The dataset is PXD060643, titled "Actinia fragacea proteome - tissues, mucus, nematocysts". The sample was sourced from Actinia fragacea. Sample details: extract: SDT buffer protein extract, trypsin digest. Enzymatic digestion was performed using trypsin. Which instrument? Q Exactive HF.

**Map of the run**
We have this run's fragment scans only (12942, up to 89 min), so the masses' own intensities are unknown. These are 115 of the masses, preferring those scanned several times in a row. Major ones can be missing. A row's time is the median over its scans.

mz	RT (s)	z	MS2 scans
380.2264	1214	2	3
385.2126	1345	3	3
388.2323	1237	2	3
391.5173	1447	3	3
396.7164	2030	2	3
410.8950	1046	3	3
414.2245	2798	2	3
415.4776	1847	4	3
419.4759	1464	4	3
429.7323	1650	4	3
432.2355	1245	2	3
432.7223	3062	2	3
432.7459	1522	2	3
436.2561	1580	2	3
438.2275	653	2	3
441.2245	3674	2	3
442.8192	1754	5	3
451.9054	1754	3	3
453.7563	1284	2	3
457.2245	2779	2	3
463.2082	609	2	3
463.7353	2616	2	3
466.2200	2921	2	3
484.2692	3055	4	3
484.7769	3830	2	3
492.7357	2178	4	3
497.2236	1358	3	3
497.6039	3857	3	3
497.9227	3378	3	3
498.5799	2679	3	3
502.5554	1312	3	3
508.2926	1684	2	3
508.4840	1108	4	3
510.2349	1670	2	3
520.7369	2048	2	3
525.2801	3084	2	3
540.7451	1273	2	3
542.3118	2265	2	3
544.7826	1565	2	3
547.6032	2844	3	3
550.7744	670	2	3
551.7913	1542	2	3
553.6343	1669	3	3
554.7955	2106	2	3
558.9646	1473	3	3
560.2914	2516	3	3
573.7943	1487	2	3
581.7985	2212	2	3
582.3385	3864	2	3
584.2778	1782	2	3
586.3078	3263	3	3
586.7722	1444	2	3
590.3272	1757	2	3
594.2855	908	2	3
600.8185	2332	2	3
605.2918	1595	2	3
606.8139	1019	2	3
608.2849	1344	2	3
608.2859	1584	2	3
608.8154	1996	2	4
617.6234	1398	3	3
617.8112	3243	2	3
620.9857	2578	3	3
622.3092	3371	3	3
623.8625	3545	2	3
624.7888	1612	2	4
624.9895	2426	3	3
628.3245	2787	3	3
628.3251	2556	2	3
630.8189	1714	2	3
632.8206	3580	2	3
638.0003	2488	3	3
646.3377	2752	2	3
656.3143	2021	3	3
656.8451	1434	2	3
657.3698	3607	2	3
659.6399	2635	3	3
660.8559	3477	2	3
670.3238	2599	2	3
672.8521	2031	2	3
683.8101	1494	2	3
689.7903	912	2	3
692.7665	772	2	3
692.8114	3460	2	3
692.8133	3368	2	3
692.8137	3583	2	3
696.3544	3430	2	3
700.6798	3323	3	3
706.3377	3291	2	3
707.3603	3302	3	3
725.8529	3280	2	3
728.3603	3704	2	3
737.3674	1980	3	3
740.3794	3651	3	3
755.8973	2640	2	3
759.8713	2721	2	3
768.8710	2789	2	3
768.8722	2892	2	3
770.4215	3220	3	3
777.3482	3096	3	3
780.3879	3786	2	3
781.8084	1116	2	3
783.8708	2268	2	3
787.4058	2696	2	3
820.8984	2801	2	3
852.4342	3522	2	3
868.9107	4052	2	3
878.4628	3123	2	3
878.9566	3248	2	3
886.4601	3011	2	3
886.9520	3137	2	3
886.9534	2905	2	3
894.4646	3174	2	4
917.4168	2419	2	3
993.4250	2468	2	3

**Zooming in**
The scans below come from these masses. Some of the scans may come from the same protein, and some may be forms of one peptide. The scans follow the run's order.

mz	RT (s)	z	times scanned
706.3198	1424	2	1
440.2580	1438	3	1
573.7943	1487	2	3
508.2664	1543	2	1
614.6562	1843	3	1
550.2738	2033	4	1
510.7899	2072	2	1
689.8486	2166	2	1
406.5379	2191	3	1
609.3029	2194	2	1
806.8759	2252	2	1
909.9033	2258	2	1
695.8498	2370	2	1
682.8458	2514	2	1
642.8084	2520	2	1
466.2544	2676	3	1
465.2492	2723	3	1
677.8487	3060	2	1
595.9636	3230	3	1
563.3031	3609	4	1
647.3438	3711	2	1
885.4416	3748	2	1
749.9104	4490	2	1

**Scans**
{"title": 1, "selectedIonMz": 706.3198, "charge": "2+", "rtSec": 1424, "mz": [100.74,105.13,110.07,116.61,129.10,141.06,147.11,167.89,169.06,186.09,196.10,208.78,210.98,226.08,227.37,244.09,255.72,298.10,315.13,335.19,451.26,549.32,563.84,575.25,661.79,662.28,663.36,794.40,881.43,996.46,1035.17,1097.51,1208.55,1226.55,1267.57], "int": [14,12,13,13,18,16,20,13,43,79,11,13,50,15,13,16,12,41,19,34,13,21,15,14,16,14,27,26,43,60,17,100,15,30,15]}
Ions assigned:
* 147.11 = y1
* 335.19 = y3
* 549.32 = y5
* 663.36 = y6
* 794.40 = y7
* 881.43 = y8
* 996.46 = y9
* 1097.51 = y10
* 1226.55 = y11
* 186.09 = b2
* 315.13 = b3
* 129.10 = y1-H2O
* 1208.55 = y11-H2O
* 661.79 = y12-H2O 2+
* 662.28 = y12-NH3 2+
* 169.06 = b2-NH3
* 298.10 = b3-NH3
* 226.08 = int(NE-H2O)
* 244.09 = int(NE)
Proposed peptides:
- ANETDSMNTLTSK | 99%
Source protein: Ribosome-binding protein 1-like (LOC116301044, A0A6P8IH09, Actinia tenebrosa)

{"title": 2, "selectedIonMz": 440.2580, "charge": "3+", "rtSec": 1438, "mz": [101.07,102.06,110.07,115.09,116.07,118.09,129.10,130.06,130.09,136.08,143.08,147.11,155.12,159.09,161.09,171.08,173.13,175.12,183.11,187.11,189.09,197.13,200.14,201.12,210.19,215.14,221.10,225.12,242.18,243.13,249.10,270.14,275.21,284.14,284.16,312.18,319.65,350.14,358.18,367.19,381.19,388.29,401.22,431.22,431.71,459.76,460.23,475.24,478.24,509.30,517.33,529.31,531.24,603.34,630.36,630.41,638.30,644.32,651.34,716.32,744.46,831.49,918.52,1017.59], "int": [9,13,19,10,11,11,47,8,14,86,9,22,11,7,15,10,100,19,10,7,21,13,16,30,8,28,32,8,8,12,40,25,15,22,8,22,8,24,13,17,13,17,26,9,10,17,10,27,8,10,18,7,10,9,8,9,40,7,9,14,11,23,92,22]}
Ions assigned:
* 147.11 = y1
* 275.21 = y2
* 388.29 = y3
* 517.33 = y4
* 630.41 = y5
* 744.46 = y6
* 831.49 = y7
* 918.52 = y8
* 459.76 = y8 2+
* 1017.59 = y9
* 509.30 = y9 2+
* 603.34 = y11 2+
* 201.12 = b2
* 129.10 = y1-H2O
* 130.09 = y1-NH3
* 183.11 = b2-H2O
* 284.16 = b3-H2O
* 173.13 = a2
* 102.06 = imm. E
Proposed peptides:
- ISTVSSNLELKK | 99%
Source protein: SH3 domain-binding glutamic acid-rich-like protein 3 (LOC116303172, A0A6P8IQ09, Actinia tenebrosa)

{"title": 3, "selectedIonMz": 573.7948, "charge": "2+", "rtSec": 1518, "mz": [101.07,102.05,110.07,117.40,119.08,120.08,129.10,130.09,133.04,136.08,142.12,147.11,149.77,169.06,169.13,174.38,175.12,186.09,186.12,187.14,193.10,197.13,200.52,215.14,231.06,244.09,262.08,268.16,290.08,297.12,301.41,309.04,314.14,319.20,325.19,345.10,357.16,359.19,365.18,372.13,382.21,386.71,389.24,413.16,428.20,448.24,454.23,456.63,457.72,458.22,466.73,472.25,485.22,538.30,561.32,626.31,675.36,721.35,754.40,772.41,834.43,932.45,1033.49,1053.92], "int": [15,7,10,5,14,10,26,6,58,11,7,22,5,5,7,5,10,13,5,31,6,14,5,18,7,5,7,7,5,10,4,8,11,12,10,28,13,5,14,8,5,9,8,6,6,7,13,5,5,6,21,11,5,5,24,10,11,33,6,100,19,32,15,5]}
Ions assigned:
* 147.11 = y1
* 319.20 = y3
* 448.24 = y4
* 561.32 = y5
* 675.36 = y6
* 772.41 = y7
* 386.71 = y7 2+
* 932.45 = y8
* 466.73 = y8 2+
* 1033.49 = y9
* 215.14 = b2
* 129.10 = y1-H2O
* 130.09 = y1-NH3
* 754.40 = y7-H2O
* 457.72 = y8-H2O 2+
* 197.13 = b2-H2O
* 357.16 = b3-H2O
* 187.14 = a2
* 262.08 = int(TC(cam))
* 325.19 = int(PNL)
* 372.13 = int(C(cam)PN)
* 454.23 = int(PNLE)
* 458.22 = int(NLET)
* 485.22 = int(C(cam)PNL)
* 626.31 = int(PNLETA)
* 102.05 = imm. E
* 133.04 = imm. C(cam)
Proposed peptides:
- ITC(cam)PNLETAK | 99%
Source protein: Protein CutA homolog (LOC116297729, A0A6P8I2X6, Actinia tenebrosa)

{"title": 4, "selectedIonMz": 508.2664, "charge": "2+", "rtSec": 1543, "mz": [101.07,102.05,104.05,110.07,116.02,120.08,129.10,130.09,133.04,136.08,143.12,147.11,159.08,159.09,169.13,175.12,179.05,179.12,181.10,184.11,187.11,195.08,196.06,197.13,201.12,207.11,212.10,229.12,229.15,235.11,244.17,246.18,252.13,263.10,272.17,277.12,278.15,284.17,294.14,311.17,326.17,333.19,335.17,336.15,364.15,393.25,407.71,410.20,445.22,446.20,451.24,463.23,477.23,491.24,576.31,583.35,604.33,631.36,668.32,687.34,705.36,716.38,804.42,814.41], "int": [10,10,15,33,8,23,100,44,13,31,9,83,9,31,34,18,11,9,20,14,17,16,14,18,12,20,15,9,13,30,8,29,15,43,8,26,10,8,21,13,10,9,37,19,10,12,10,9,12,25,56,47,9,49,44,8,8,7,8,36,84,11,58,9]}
Ions assigned:
* 147.11 = y1
* 278.15 = y2
* 335.17 = y3
* 463.23 = y4
* 576.31 = y5
* 705.36 = y6
* 804.42 = y7
* 451.24 = y8 2+
* 212.10 = b2
* 311.17 = b3
* 129.10 = y1-H2O
* 130.09 = y1-NH3
* 445.22 = y4-H2O
* 446.20 = y4-NH3
* 687.34 = y6-H2O
* 195.08 = b2-NH3
* 294.14 = b3-NH3
* 184.11 = a2
* 169.13 = int(PV-CO)
* 197.13 = int(PV)
* 201.12 = int(VE-CO)
* 229.12 = int(VE)
* 326.17 = int(PVE)
* 101.07 = imm. Q
* 102.05 = imm. E
* 104.05 = imm. M
Proposed peptides:
- NPVEIQGMK | 99%
Source protein: Xaa-Pro aminopeptidase 1-like isoform X1 (LOC116296816, A0A6P8I7U4, Actinia tenebrosa)

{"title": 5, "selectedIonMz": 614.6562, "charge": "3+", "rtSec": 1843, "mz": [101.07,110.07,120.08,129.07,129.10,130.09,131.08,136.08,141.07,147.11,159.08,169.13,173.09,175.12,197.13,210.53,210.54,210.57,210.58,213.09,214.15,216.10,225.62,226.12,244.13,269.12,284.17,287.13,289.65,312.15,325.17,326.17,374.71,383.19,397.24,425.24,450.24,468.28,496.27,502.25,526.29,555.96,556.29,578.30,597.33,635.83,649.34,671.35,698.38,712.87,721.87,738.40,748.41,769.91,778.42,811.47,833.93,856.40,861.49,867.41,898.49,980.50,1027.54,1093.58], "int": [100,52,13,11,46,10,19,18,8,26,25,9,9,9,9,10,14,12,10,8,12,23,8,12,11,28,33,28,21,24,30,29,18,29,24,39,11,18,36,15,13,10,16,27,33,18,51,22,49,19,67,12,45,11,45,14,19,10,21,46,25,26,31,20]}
Ions assigned:
* 147.11 = y1
* 284.17 = y2
* 526.29 = y4
* 597.33 = y5
* 698.38 = y6
* 811.47 = y7
* 898.49 = y8
* 1027.54 = y9
* 635.83 = y11 2+
* 671.35 = y12 2+
* 721.87 = y13 2+
* 778.42 = y14 2+
* 159.08 = b2
* 287.13 = b3
* 129.10 = y1-H2O
* 130.09 = y1-NH3
* 712.87 = y13-H2O 2+
* 769.91 = y14-NH3 2+
* 833.93 = y15-NH3 2+
* 141.07 = b2-H2O
* 269.12 = b3-H2O
* 383.19 = b4-NH3
* 131.08 = a2
* 173.09 = int(TA)
* 216.10 = int(SQ)
* 244.13 = int(DK)
* 101.07 = imm. Q
* 110.07 = imm. H
Proposed peptides:
- ASQLTADKESLTAELHK | 99%
Source protein: Ribosome-binding protein 1-like (LOC116301044, A0A6P8IH09, Actinia tenebrosa)

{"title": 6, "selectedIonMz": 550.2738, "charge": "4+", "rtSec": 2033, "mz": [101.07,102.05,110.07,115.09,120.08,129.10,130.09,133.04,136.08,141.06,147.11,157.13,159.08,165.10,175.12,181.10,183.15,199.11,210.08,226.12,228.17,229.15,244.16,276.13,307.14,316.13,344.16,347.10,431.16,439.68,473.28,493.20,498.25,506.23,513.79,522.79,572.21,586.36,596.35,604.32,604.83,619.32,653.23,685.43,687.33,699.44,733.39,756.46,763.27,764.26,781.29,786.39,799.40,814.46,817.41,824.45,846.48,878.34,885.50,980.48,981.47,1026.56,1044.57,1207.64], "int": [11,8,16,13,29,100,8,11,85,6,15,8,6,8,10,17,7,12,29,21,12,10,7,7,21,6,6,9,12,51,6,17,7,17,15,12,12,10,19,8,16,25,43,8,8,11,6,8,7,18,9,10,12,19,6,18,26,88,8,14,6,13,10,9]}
Ions assigned:
* 147.11 = y1
* 307.14 = y2
* 493.20 = y4
* 653.23 = y5
* 781.29 = y6
* 878.34 = y7
* 439.68 = y7 2+
* 228.17 = b2
* 733.39 = b7
* 846.48 = b8
* 1044.57 = b10
* 522.79 = b10 2+
* 1207.64 = b11
* 604.32 = b11 2+
* 129.10 = y1-H2O
* 130.09 = y1-NH3
* 210.08 = y3-NH3 2+
* 763.27 = y6-H2O
* 764.26 = y6-NH3
* 431.16 = y7-NH3 2+
* 1026.56 = b10-H2O
* 513.79 = b10-H2O 2+
* 181.10 = int(PT-H2O)
* 199.11 = int(PT)
* 226.12 = int(PQ)
* 347.10 = int(C(cam)GE)
* 506.23 = int(PGDHV)
* 572.21 = int(PQC(cam)GE)
* 619.32 = int(PGDHVI)
* 101.07 = imm. Q
* 102.05 = imm. E
* 110.07 = imm. H
* 133.04 = imm. C(cam)
* 136.08 = imm. Y
Proposed peptides:
- VKPGDHVIPTYIPQC(cam)GEC(cam)K | 99%
Source protein: S-(hydroxymethyl)glutathione dehydrogenase (LOC116288230, A0A6P8HDZ0, Actinia tenebrosa)

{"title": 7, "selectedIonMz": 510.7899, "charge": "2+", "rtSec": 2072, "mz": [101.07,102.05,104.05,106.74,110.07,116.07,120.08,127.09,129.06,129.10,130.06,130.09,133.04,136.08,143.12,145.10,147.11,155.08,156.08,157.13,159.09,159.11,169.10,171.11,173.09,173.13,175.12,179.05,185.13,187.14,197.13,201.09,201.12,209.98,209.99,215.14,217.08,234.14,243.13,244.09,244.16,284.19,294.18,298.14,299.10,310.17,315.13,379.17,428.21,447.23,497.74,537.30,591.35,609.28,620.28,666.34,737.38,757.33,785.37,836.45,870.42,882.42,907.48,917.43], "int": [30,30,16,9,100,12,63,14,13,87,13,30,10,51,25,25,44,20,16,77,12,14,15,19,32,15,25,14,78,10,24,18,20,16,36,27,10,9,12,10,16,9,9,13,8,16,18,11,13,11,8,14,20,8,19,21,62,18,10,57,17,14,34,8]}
Ions assigned:
* 147.11 = y1
* 310.17 = y2
* 537.30 = y4
* 666.34 = y5
* 737.38 = y6
* 836.45 = y7
* 907.48 = y8
* 185.13 = b2
* 284.19 = b3
* 129.10 = y1-H2O
* 130.09 = y1-NH3
* 157.13 = a2
* 315.13 = int(AEN)
* 428.21 = int(AENL)
* 102.05 = imm. E
* 136.08 = imm. Y
Proposed peptides:
- LAVAENLYK | 99%
Source protein: Uncharacterized protein LOC116291996 (LOC116291996, A0A6P8HGW9, Actinia tenebrosa)

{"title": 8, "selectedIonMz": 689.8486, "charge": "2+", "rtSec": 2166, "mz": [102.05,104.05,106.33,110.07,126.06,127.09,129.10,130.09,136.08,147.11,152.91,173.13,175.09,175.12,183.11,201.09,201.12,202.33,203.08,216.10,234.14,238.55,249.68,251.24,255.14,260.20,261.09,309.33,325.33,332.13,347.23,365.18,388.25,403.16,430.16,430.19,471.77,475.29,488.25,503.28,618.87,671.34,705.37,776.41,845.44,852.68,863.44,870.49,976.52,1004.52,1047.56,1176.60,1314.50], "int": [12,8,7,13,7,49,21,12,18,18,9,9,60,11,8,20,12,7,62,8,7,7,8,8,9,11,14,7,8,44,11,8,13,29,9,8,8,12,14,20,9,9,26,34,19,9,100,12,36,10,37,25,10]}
Ions assigned: none
Proposed peptides: unassigned

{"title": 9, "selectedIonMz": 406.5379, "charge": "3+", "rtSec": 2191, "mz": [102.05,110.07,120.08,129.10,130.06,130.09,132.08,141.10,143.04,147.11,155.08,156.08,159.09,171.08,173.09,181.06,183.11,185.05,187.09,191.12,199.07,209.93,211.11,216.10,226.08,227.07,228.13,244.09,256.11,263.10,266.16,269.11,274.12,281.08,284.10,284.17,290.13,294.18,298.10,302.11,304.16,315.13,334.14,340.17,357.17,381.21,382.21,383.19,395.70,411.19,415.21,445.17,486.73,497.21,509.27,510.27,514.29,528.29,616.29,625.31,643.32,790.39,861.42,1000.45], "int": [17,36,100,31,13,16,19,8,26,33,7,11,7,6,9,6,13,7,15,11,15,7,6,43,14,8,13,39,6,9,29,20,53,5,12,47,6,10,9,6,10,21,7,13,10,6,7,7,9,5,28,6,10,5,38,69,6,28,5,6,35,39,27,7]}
Ions assigned:
* 147.11 = y1
* 284.17 = y2
* 415.21 = y3
* 528.29 = y4
* 643.32 = y5
* 790.39 = y6
* 395.70 = y6 2+
* 861.42 = y7
* 228.13 = b2
* 357.17 = b3
* 129.10 = y1-H2O
* 130.09 = y1-NH3
* 266.16 = y2-H2O
* 625.31 = y5-H2O
* 486.73 = y8-H2O 2+
* 211.11 = b2-NH3
* 411.19 = b4-NH3
* 315.13 = int(NEA)
* 334.14 = int(AFD)
* 497.21 = int(DLMH)
* 102.05 = imm. E
* 110.07 = imm. H
* 120.08 = imm. F
Proposed peptides:
- INEAFDLMHK | 99%
Source protein: S-(hydroxymethyl)glutathione dehydrogenase (LOC116288230, A0A6P8HDZ0, Actinia tenebrosa)

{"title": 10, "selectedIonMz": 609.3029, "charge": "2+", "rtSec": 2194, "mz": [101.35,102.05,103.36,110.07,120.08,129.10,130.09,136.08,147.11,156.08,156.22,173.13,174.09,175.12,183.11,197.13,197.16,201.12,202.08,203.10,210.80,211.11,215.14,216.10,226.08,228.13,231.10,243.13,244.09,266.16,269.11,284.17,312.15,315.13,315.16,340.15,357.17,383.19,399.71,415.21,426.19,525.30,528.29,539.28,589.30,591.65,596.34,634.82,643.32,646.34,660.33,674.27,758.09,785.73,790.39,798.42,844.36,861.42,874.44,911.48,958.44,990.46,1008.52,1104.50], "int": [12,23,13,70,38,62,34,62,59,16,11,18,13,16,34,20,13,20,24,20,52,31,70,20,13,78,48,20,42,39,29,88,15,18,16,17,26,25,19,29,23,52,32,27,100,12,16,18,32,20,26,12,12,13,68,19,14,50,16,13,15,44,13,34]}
The same neutral mass as scan 9, at another charge and at about the same time. Recurring here: scan 9's b3, y1, y2, y3, y4, y5, y6 and y7.
Ions assigned:
* 147.11 = y1
* 284.17 = y2
* 415.21 = y3
* 528.29 = y4
* 643.32 = y5
* 790.39 = y6
* 861.42 = y7
* 990.46 = y8
* 1104.50 = y9
* 228.13 = b2
* 357.17 = b3
* 129.10 = y1-H2O
* 130.09 = y1-NH3
* 266.16 = y2-H2O
* 211.11 = b2-NH3
* 340.15 = b3-NH3
* 315.13 = int(NEA)
* 102.05 = imm. E
* 110.07 = imm. H
* 120.08 = imm. F
Proposed peptides:
- INEAFDLMHK | 99%
Source protein: S-(hydroxymethyl)glutathione dehydrogenase (LOC116288230, A0A6P8HDZ0, Actinia tenebrosa)

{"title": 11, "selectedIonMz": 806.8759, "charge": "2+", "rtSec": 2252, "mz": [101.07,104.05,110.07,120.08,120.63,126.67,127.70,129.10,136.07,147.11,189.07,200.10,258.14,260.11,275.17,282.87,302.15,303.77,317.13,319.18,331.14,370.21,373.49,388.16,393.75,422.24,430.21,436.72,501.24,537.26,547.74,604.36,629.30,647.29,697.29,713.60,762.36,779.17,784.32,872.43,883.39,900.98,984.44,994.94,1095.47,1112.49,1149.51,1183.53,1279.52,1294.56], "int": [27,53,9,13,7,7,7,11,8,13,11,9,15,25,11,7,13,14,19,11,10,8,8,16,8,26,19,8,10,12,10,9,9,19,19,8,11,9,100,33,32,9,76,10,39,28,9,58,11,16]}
Ions assigned:
* 147.11 = y1
* 275.17 = y2
* 422.24 = y3
* 537.26 = y4
* 697.29 = y5
* 784.32 = y6
* 883.39 = y7
* 984.44 = y8
* 1112.49 = y9
* 1183.53 = y10
* 302.15 = b3
* 430.21 = b4
* 501.24 = b5
* 629.30 = b6
* 129.10 = y1-H2O
* 258.14 = y2-NH3
* 1095.47 = y9-NH3
* 547.74 = y9-H2O 2+
* 1294.56 = y11-NH3
* 647.29 = y11-H2O 2+
* 189.07 = int(GM)
* 200.10 = int(QA)
* 260.11 = int(MQ)
* 317.13 = int(GMQ)
* 388.16 = int(GMQA)
* 101.07 = imm. Q
* 104.05 = imm. M
* 120.08 = imm. F
Proposed peptides:
- LGMQAQTVSC(cam)DFQK | 99%
Source protein: Proteasome subunit beta (LOC116295665, A0A6P8HVM2, Actinia tenebrosa)

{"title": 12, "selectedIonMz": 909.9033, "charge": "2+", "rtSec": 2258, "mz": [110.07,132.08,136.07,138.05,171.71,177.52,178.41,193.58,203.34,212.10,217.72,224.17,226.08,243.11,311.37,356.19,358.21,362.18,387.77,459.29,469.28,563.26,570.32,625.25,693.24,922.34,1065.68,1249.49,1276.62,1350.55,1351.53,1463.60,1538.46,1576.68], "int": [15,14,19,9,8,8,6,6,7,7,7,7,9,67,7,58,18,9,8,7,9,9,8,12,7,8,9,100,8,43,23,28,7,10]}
Ions assigned:
* 563.26 = y4
* 1249.49 = y10
* 625.25 = y10 2+
* 1350.55 = y11
* 1463.60 = y12
* 243.11 = b2
* 356.19 = b3
* 469.28 = b4
* 570.32 = b5
* 226.08 = b2-NH3
Proposed peptides:
- NQLLTPEC(cam)QGDDC(cam)IR | 90%
Source protein: Uncharacterized protein LOC116306111 (LOC116306111, A0A6P8IXB3, Actinia tenebrosa)

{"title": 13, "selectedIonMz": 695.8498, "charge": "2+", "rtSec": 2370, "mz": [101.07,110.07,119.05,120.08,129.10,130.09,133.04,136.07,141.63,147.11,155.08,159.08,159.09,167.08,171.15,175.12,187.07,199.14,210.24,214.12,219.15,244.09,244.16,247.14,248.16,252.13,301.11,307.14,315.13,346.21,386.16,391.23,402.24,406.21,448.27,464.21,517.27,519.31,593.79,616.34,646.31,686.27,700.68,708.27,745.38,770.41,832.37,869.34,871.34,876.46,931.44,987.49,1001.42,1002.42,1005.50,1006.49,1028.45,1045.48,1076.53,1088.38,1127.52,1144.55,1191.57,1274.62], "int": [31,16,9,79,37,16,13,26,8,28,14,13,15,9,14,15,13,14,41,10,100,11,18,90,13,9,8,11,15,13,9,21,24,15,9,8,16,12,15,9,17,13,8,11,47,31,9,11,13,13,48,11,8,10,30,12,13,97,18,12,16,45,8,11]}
Ions assigned:
* 175.12 = y1
* 402.24 = y3
* 931.44 = y8
* 1045.48 = y9
* 1144.55 = y10
* 247.14 = b2
* 346.21 = b3
* 517.27 = b5
* 646.31 = b6
* 745.38 = b7
* 1028.45 = y9-NH3
* 1127.52 = y10-NH3
* 219.15 = a2
* 159.08 = int(GE-CO)
* 187.07 = int(GE)
* 214.12 = int(VN)
* 301.11 = int(NGE)
* 120.08 = imm. F
Proposed peptides:
- VFVNGEVEDNLR | 99%
Source protein: Protein disulfide-isomerase (LOC116295368, A0A6P8I2E5, Actinia tenebrosa)

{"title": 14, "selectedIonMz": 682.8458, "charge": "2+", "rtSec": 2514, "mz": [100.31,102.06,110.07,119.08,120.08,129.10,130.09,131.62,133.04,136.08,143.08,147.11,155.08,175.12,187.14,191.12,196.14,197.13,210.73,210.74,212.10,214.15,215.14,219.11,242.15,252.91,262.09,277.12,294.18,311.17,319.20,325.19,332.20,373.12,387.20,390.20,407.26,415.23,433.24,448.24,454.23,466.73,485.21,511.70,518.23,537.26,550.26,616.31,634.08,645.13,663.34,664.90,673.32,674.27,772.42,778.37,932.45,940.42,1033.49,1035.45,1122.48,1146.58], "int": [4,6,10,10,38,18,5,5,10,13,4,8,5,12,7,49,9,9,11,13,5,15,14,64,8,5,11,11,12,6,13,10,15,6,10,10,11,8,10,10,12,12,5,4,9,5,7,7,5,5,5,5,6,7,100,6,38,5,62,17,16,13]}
Compared with scan 3, this peptide measures about 218.10 Da heavier. Shared peaks include scan 3's y1, y3, y4, y7, y8, y8 2+ and y9. Shifted by that mass: that scan's b2 to 433.24 (b4 here).
Ions assigned:
* 147.11 = y1
* 319.20 = y3
* 448.24 = y4
* 772.42 = y7
* 932.45 = y8
* 466.73 = y8 2+
* 1033.49 = y9
* 1146.58 = y10
* 219.11 = b2
* 332.20 = b3
* 433.24 = b4
* 129.10 = y1-H2O
* 130.09 = y1-NH3
* 415.23 = b4-H2O
* 191.12 = a2
* 187.14 = int(IT-CO)
* 197.13 = int(IT-H2O)
* 212.10 = int(PN)
* 215.14 = int(IT)
* 262.09 = int(TC(cam))
* 325.19 = int(PNL)
* 454.23 = int(PNLE)
* 485.21 = int(C(cam)PNL)
* 102.06 = imm. E
* 120.08 = imm. F
* 133.04 = imm. C(cam)
Proposed peptides:
- AFITC(cam)PNLETAK | 99%
Source protein: Protein CutA homolog (LOC116297729, A0A6P8I2X6, Actinia tenebrosa)

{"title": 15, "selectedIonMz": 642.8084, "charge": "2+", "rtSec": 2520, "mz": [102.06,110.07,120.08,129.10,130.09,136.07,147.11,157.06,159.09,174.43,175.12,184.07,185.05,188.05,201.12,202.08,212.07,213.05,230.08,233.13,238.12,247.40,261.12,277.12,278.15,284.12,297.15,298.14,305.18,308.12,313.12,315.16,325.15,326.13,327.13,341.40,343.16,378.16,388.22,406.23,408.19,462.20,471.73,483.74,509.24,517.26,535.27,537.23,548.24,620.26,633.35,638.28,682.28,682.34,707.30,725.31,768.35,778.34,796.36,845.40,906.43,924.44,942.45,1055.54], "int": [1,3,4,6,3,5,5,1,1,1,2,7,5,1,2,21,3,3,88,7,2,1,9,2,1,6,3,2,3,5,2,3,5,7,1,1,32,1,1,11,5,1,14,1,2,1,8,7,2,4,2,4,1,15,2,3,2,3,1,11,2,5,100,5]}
Ions assigned:
* 147.11 = y1
* 305.18 = y3
* 406.23 = y4
* 535.27 = y5
* 682.34 = y6
* 845.40 = y7
* 942.45 = y8
* 471.73 = y8 2+
* 1055.54 = y9
* 230.08 = b2
* 343.16 = b3
* 129.10 = y1-H2O
* 130.09 = y1-NH3
* 201.12 = y2-NH3
* 388.22 = y4-H2O
* 517.26 = y5-H2O
* 924.44 = y8-H2O
* 212.07 = b2-H2O
* 213.05 = b2-NH3
* 325.15 = b3-H2O
* 326.13 = b3-NH3
* 202.08 = a2
* 315.16 = a3
* 233.13 = int(PY-CO)
* 261.12 = int(PY)
* 277.12 = int(FE)
* 378.16 = int(FET)
* 408.19 = int(PYF)
* 537.23 = int(PYFE)
* 638.28 = int(PYFET)
* 725.31 = int(PYFETS)
* 102.06 = imm. E
* 120.08 = imm. F
* 136.07 = imm. Y
Proposed peptides:
- NDIPYFETSAK | 99%
Source protein: Ras-related protein Rab-7a (LOC116301417, A0A6P8IIF8, Actinia tenebrosa)

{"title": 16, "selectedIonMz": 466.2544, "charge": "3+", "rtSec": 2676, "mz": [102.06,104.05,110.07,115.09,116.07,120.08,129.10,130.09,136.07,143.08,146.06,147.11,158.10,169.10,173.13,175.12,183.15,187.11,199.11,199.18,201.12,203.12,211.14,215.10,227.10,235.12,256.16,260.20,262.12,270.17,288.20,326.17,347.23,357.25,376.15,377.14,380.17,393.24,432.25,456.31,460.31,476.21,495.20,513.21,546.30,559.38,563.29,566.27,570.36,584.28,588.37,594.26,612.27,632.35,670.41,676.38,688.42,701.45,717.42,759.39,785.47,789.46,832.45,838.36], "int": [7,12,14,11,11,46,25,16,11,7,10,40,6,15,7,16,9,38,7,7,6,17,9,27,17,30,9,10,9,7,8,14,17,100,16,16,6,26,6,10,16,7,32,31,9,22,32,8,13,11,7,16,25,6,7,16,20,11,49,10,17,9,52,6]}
Ions assigned:
* 147.11 = y1
* 260.20 = y2
* 347.23 = y3
* 460.31 = y4
* 559.38 = y5
* 688.42 = y6
* 785.47 = y7
* 393.24 = y7 2+
* 235.12 = b2
* 513.21 = b4
* 612.27 = b5
* 838.36 = b7
* 129.10 = y1-H2O
* 130.09 = y1-NH3
* 670.41 = y6-H2O
* 380.17 = b3-H2O
* 495.20 = b4-H2O
* 594.26 = b5-H2O
* 584.28 = a5
* 326.17 = int(VPE)
* 376.15 = int(PYD)
* 102.06 = imm. E
* 110.07 = imm. H
* 136.07 = imm. Y
Proposed peptides:
- HPYDVPEVISLK | 99%
Source protein: Protein CutA homolog (LOC116297729, A0A6P8I2X6, Actinia tenebrosa)

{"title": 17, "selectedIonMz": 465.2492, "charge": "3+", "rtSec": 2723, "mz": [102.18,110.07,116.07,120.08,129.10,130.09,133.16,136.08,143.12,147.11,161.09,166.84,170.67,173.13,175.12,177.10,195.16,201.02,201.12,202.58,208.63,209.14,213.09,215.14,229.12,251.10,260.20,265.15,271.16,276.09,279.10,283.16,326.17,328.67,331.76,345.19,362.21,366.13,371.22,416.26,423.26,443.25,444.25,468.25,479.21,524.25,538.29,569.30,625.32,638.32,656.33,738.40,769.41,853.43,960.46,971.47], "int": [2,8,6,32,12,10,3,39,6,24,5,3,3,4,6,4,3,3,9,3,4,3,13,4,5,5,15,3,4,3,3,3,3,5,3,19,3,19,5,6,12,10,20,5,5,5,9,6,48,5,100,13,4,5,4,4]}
Ions assigned:
* 147.11 = y1
* 260.20 = y2
* 423.26 = y3
* 538.29 = y4
* 625.32 = y5
* 738.40 = y6
* 853.43 = y7
* 345.19 = b3
* 444.25 = b4
* 271.16 = b5 2+
* 656.33 = b6
* 328.67 = b6 2+
* 769.41 = b7
* 971.47 = b9
* 129.10 = y1-H2O
* 130.09 = y1-NH3
* 638.32 = b6-H2O
* 161.09 = a2
* 416.26 = a4
* 173.13 = int(IS-CO)
* 201.12 = int(IS)
* 213.09 = int(PD)
* 229.12 = int(DI)
* 251.10 = int(DY-CO)
* 279.10 = int(DY)
* 326.17 = int(PDI)
* 366.13 = int(SDY)
* 468.25 = int(RVPD)
* 479.21 = int(ISDY)
* 136.08 = imm. Y
Proposed peptides:
- STRVPDISDYIK | 99%
Source protein: Protein CutA homolog (LOC116297729, A0A6P8I2X6, Actinia tenebrosa)

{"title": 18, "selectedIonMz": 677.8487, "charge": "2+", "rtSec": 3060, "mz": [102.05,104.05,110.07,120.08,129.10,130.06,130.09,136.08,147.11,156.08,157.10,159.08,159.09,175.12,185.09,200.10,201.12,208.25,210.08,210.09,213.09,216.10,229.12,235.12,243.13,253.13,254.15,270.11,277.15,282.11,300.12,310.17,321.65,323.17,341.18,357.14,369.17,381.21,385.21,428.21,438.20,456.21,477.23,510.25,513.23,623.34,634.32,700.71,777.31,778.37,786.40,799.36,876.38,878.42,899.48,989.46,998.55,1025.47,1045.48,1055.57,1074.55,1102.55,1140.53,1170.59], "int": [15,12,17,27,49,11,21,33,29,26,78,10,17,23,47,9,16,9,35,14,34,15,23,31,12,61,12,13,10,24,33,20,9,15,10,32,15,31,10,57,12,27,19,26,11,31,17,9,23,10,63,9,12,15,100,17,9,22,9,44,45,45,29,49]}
Ions assigned:
* 147.11 = y1
* 310.17 = y2
* 381.21 = y3
* 510.25 = y4
* 623.34 = y5
* 786.40 = y6
* 899.48 = y7
* 998.55 = y8
* 1055.57 = y9
* 1170.59 = y10
* 634.32 = y11 2+
* 185.09 = b2
* 300.12 = b3
* 357.14 = b4
* 456.21 = b5
* 129.10 = y1-H2O
* 130.09 = y1-NH3
* 282.11 = b3-H2O
* 438.20 = b5-H2O
* 157.10 = a2
* 428.21 = a5
* 213.09 = int(PD)
* 243.13 = int(IE)
* 270.11 = int(PDG)
* 277.15 = int(LY)
* 369.17 = int(PDGV)
* 385.21 = int(DGVL)
* 477.23 = int(YIEA)
* 102.05 = imm. E
* 136.08 = imm. Y
Proposed peptides:
- SPDGVLYIEAYK | 99%
Source protein: Protein lethal(2)essential for life-like (LOC116299494, A0A6P8I5Z7, Actinia tenebrosa)

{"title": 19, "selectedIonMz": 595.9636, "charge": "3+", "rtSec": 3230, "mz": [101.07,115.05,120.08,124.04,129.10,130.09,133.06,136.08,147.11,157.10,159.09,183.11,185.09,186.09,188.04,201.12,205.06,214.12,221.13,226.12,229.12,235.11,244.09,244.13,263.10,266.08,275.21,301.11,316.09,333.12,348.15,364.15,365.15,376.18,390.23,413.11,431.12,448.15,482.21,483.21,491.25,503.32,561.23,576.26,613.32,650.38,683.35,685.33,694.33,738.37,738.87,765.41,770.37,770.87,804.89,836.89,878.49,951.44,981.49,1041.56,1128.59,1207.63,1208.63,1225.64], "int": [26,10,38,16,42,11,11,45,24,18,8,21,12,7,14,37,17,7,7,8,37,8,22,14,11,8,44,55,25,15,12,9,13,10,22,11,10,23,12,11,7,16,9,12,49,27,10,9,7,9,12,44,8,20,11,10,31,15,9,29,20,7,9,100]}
Ions assigned:
* 147.11 = y1
* 275.21 = y2
* 390.23 = y3
* 503.32 = y4
* 650.38 = y5
* 765.41 = y6
* 878.49 = y7
* 1041.56 = y8
* 1128.59 = y9
* 1225.64 = y10
* 613.32 = y10 2+
* 836.89 = y14 2+
* 229.12 = b2
* 561.23 = b5
* 129.10 = y1-H2O
* 130.09 = y1-NH3
* 1207.63 = y10-H2O
* 770.37 = y13-H2O 2+
* 770.87 = y13-NH3 2+
* 804.89 = y14-CH4SO 2+
* 201.12 = a2
* 157.10 = int(PS-CO)
* 185.09 = int(PS)
* 186.09 = int(QG)
* 205.06 = int(GM(ox))
* 235.11 = int(DF-CO)
* 244.09 = int(DQ)
* 244.13 = int(DK)
* 263.10 = int(DF)
* 301.11 = int(DQG)
* 333.12 = int(QGM(ox))
* 348.15 = int(PSY)
* 376.18 = int(LDF)
* 448.15 = int(DQGM(ox))
* 576.26 = int(PSYLD)
* 101.07 = imm. Q
* 120.08 = imm. F
* 136.08 = imm. Y
* 1208.63 = y10-H2O isotope
Proposed peptides:
- IDQGM(ox)PSYLDFLDKK | 99%
Source protein: Protein CutA homolog (LOC116297729, A0A6P8I2X6, Actinia tenebrosa)

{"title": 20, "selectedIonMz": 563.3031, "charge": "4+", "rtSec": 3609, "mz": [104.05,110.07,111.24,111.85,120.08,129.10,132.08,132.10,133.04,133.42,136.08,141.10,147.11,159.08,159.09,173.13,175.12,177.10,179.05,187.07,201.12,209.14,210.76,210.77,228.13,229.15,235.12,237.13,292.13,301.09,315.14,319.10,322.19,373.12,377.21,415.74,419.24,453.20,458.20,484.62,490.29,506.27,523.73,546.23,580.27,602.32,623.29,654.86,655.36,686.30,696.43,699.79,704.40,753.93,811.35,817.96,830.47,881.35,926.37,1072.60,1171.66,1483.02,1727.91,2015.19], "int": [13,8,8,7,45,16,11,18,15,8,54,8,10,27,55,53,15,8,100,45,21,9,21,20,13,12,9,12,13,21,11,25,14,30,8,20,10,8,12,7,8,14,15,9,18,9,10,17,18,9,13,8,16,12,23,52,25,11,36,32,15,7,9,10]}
Ions assigned:
* 175.12 = y1
* 377.21 = y3
* 490.29 = y4
* 830.47 = y7
* 415.74 = y7 2+
* 1072.60 = y9
* 1171.66 = y10
* 654.86 = y11 2+
* 704.40 = y12 2+
* 753.93 = y13 2+
* 817.96 = y15 2+
* 187.07 = b2
* 159.08 = a2
* 228.13 = int(GAV)
* 315.14 = int(WGA)
* 110.07 = imm. H
* 159.09 = imm. W
* 655.36 = y11 2+ isotope
Proposed peptides:
- DAVSGWGAVVHVIEPDKITTR | 99%
Source protein: Proteasome subunit beta (LOC116295665, A0A6P8HVM2, Actinia tenebrosa)

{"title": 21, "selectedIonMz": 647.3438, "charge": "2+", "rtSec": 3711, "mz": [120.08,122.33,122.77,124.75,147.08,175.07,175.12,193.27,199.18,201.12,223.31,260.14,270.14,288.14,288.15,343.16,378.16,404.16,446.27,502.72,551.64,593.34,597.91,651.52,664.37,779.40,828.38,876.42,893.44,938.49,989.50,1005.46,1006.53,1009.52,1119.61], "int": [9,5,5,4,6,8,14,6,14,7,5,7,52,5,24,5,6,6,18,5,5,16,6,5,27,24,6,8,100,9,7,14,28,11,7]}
Ions assigned:
* 175.12 = y1
* 446.27 = y4
* 593.34 = y5
* 664.37 = y6
* 779.40 = y7
* 893.44 = y8
* 1006.53 = y9
* 1119.61 = y10
* 175.07 = b2
* 288.15 = b3
* 876.42 = y8-NH3
* 989.50 = y9-NH3
* 270.14 = b3-H2O
* 147.08 = a2
* 201.12 = int(SL)
* 343.16 = int(IND)
* 120.08 = imm. F
Proposed peptides:
- SSLINDAFSLAR | 99%
Source protein: Aminopeptidase (LOC116296265, A0A6P8I5A7, Actinia tenebrosa)

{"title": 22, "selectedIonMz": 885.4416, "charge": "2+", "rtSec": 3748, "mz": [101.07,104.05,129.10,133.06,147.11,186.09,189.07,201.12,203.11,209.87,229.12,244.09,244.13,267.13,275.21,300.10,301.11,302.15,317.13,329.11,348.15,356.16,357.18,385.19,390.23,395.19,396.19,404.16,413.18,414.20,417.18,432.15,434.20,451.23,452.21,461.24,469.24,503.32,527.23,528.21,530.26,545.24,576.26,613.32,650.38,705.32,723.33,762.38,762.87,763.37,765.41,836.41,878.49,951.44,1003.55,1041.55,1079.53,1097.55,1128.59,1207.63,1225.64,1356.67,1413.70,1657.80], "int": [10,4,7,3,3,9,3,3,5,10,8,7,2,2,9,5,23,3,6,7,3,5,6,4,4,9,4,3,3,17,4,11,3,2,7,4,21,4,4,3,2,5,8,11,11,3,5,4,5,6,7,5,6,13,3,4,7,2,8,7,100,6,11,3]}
Against scan 19, this peptide measures about 16.00 Da lighter. Shared peaks include scan 19's y4, y5, y6, y7, y8, y9, y10 and y10 2+. Moved by the same mass: that scan's b5 to 545.24.
Ions assigned:
* 147.11 = y1
* 275.21 = y2
* 390.23 = y3
* 503.32 = y4
* 650.38 = y5
* 765.41 = y6
* 878.49 = y7
* 1041.55 = y8
* 1128.59 = y9
* 1225.64 = y10
* 613.32 = y10 2+
* 1356.67 = y11
* 1413.70 = y12
* 229.12 = b2
* 357.18 = b3
* 414.20 = b4
* 545.24 = b5
* 129.10 = y1-H2O
* 1207.63 = y10-H2O
* 762.38 = y13-H2O 2+
* 762.87 = y13-NH3 2+
* 396.19 = b4-H2O
* 527.23 = b5-H2O
* 528.21 = b5-NH3
* 201.12 = a2
* 186.09 = int(QG)
* 189.07 = int(GM)
* 244.09 = int(DQ)
* 244.13 = int(DK)
* 301.11 = int(DQG)
* 317.13 = int(QGM)
* 348.15 = int(PSY)
* 432.15 = int(DQGM)
* 461.24 = int(PSYL)
* 576.26 = int(PSYLD)
* 723.33 = int(PSYLDF)
* 101.07 = imm. Q
* 104.05 = imm. M
* 763.37 = y13-NH3 2+ isotope
Proposed peptides:
- IDQGMPSYLDFLDKK | 99%
Source protein: Protein CutA homolog (LOC116297729, A0A6P8I2X6, Actinia tenebrosa)

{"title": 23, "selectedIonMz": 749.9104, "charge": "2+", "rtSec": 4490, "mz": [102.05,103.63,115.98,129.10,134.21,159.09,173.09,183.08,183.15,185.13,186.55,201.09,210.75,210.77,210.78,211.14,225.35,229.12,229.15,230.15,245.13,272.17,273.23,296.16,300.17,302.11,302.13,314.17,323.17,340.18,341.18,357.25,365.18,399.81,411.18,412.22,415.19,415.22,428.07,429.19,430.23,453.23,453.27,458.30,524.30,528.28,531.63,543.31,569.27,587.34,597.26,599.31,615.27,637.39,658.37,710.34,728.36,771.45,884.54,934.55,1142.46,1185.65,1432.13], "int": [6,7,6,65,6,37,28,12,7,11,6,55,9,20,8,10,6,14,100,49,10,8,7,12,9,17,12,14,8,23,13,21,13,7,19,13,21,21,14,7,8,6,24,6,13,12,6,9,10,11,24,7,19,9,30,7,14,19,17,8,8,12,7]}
Ions assigned:
* 229.15 = y2
* 357.25 = y3
* 458.30 = y4
* 587.34 = y5
* 658.37 = y6
* 771.45 = y7
* 884.54 = y8
* 1185.65 = y10
* 201.09 = b2
* 314.17 = b3
* 429.19 = b4
* 615.27 = b5
* 728.36 = b6
* 211.14 = y2-H2O
* 183.08 = b2-H2O
* 296.16 = b3-H2O
* 411.18 = b4-H2O
* 597.26 = b5-H2O
* 710.34 = b6-H2O
* 102.05 = a1
* 173.09 = a2
* 185.13 = int(AL)
* 229.12 = int(LD)
* 230.15 = int(TK)
* 272.17 = int(WL-CO)
* 300.17 = int(WL)
* 302.11 = int(DW)
* 302.13 = int(AET)
* 415.19 = int(LDW)
* 415.22 = int(IAET)
* 430.23 = int(AETK)
* 528.28 = int(LDWL)
* 159.09 = imm. W
Proposed peptides:
- EALDWLIAETKPL | 99%
Source protein: Xaa-Pro aminopeptidase 1-like isoform X1 (LOC116296816, A0A6P8I7U4, Actinia tenebrosa)

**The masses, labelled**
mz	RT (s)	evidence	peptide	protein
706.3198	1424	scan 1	ANETDSMNTLTSK	Ribosome-binding protein 1-like (A0A6P8IH09)
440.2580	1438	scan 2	ISTVSSNLELKK	SH3 domain-binding glutamic acid-rich-like protein 3 (A0A6P8IQ09)
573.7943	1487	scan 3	ITC(cam)PNLETAK	Protein CutA homolog (A0A6P8I2X6)
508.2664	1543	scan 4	NPVEIQGMK	Xaa-Pro aminopeptidase 1-like isoform X1 (A0A6P8I7U4)
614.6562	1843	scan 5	ASQLTADKESLTAELHK	Ribosome-binding protein 1-like (A0A6P8IH09)
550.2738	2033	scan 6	VKPGDHVIPTYIPQC(cam)GEC(cam)K	S-(hydroxymethyl)glutathione dehydrogenase (A0A6P8HDZ0)
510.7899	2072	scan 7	LAVAENLYK	Uncharacterized protein LOC116291996 (A0A6P8HGW9)
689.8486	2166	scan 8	no label	-
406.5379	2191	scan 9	INEAFDLMHK	S-(hydroxymethyl)glutathione dehydrogenase (A0A6P8HDZ0)
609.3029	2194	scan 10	INEAFDLMHK	S-(hydroxymethyl)glutathione dehydrogenase (A0A6P8HDZ0)
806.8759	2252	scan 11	LGMQAQTVSC(cam)DFQK	Proteasome subunit beta (A0A6P8HVM2)
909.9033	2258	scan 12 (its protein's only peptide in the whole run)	NQLLTPEC(cam)QGDDC(cam)IR	Uncharacterized protein LOC116306111 (A0A6P8IXB3) (rests on one peptide)
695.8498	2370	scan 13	VFVNGEVEDNLR	Protein disulfide-isomerase (A0A6P8I2E5)
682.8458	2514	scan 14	AFITC(cam)PNLETAK	Protein CutA homolog (A0A6P8I2X6)
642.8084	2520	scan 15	NDIPYFETSAK	Ras-related protein Rab-7a (A0A6P8IIF8)
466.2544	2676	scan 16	HPYDVPEVISLK	Protein CutA homolog (A0A6P8I2X6)
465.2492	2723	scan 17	STRVPDISDYIK	Protein CutA homolog (A0A6P8I2X6)
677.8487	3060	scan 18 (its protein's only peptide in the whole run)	SPDGVLYIEAYK	Protein lethal(2)essential for life-like (A0A6P8I5Z7) (rests on one peptide)
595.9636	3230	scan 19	IDQGM(ox)PSYLDFLDKK	Protein CutA homolog (A0A6P8I2X6)
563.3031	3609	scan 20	DAVSGWGAVVHVIEPDKITTR	Proteasome subunit beta (A0A6P8HVM2)
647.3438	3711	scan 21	SSLINDAFSLAR	Aminopeptidase (A0A6P8I5A7)
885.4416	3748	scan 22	IDQGMPSYLDFLDKK	Protein CutA homolog (A0A6P8I2X6)
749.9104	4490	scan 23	EALDWLIAETKPL	Xaa-Pro aminopeptidase 1-like isoform X1 (A0A6P8I7U4)

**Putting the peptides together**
- Scans 1 and 5: 2 peptides of Ribosome-binding protein 1-like (LOC116301044, A0A6P8IH09, Actinia tenebrosa). These scans cover residues 383-399 and 496-508 of its 1109 residues.
- Scans 3, 14, 16, 17, 19 and 22: 5 peptides of Protein CutA homolog (LOC116297729, A0A6P8I2X6, Actinia tenebrosa). These scans cover residues 36-47, 92-103 and 106-132 of its 139 residues.
- Scans 4 and 23: 2 peptides of Xaa-Pro aminopeptidase 1-like isoform X1 (LOC116296816, A0A6P8I7U4, Actinia tenebrosa). These scans cover residues 323-331 and 615-627 of its 627 residues.
- Scans 6, 9 and 10: 2 peptides of S-(hydroxymethyl)glutathione dehydrogenase (LOC116288230, A0A6P8HDZ0, Actinia tenebrosa). These scans cover residues 86-104 and 358-367 of its 377 residues.
- Scans 11 and 20: 2 peptides of Proteasome subunit beta (LOC116295665, A0A6P8HVM2, Actinia tenebrosa). These scans cover residues 28-41 and 178-198 of its 205 residues.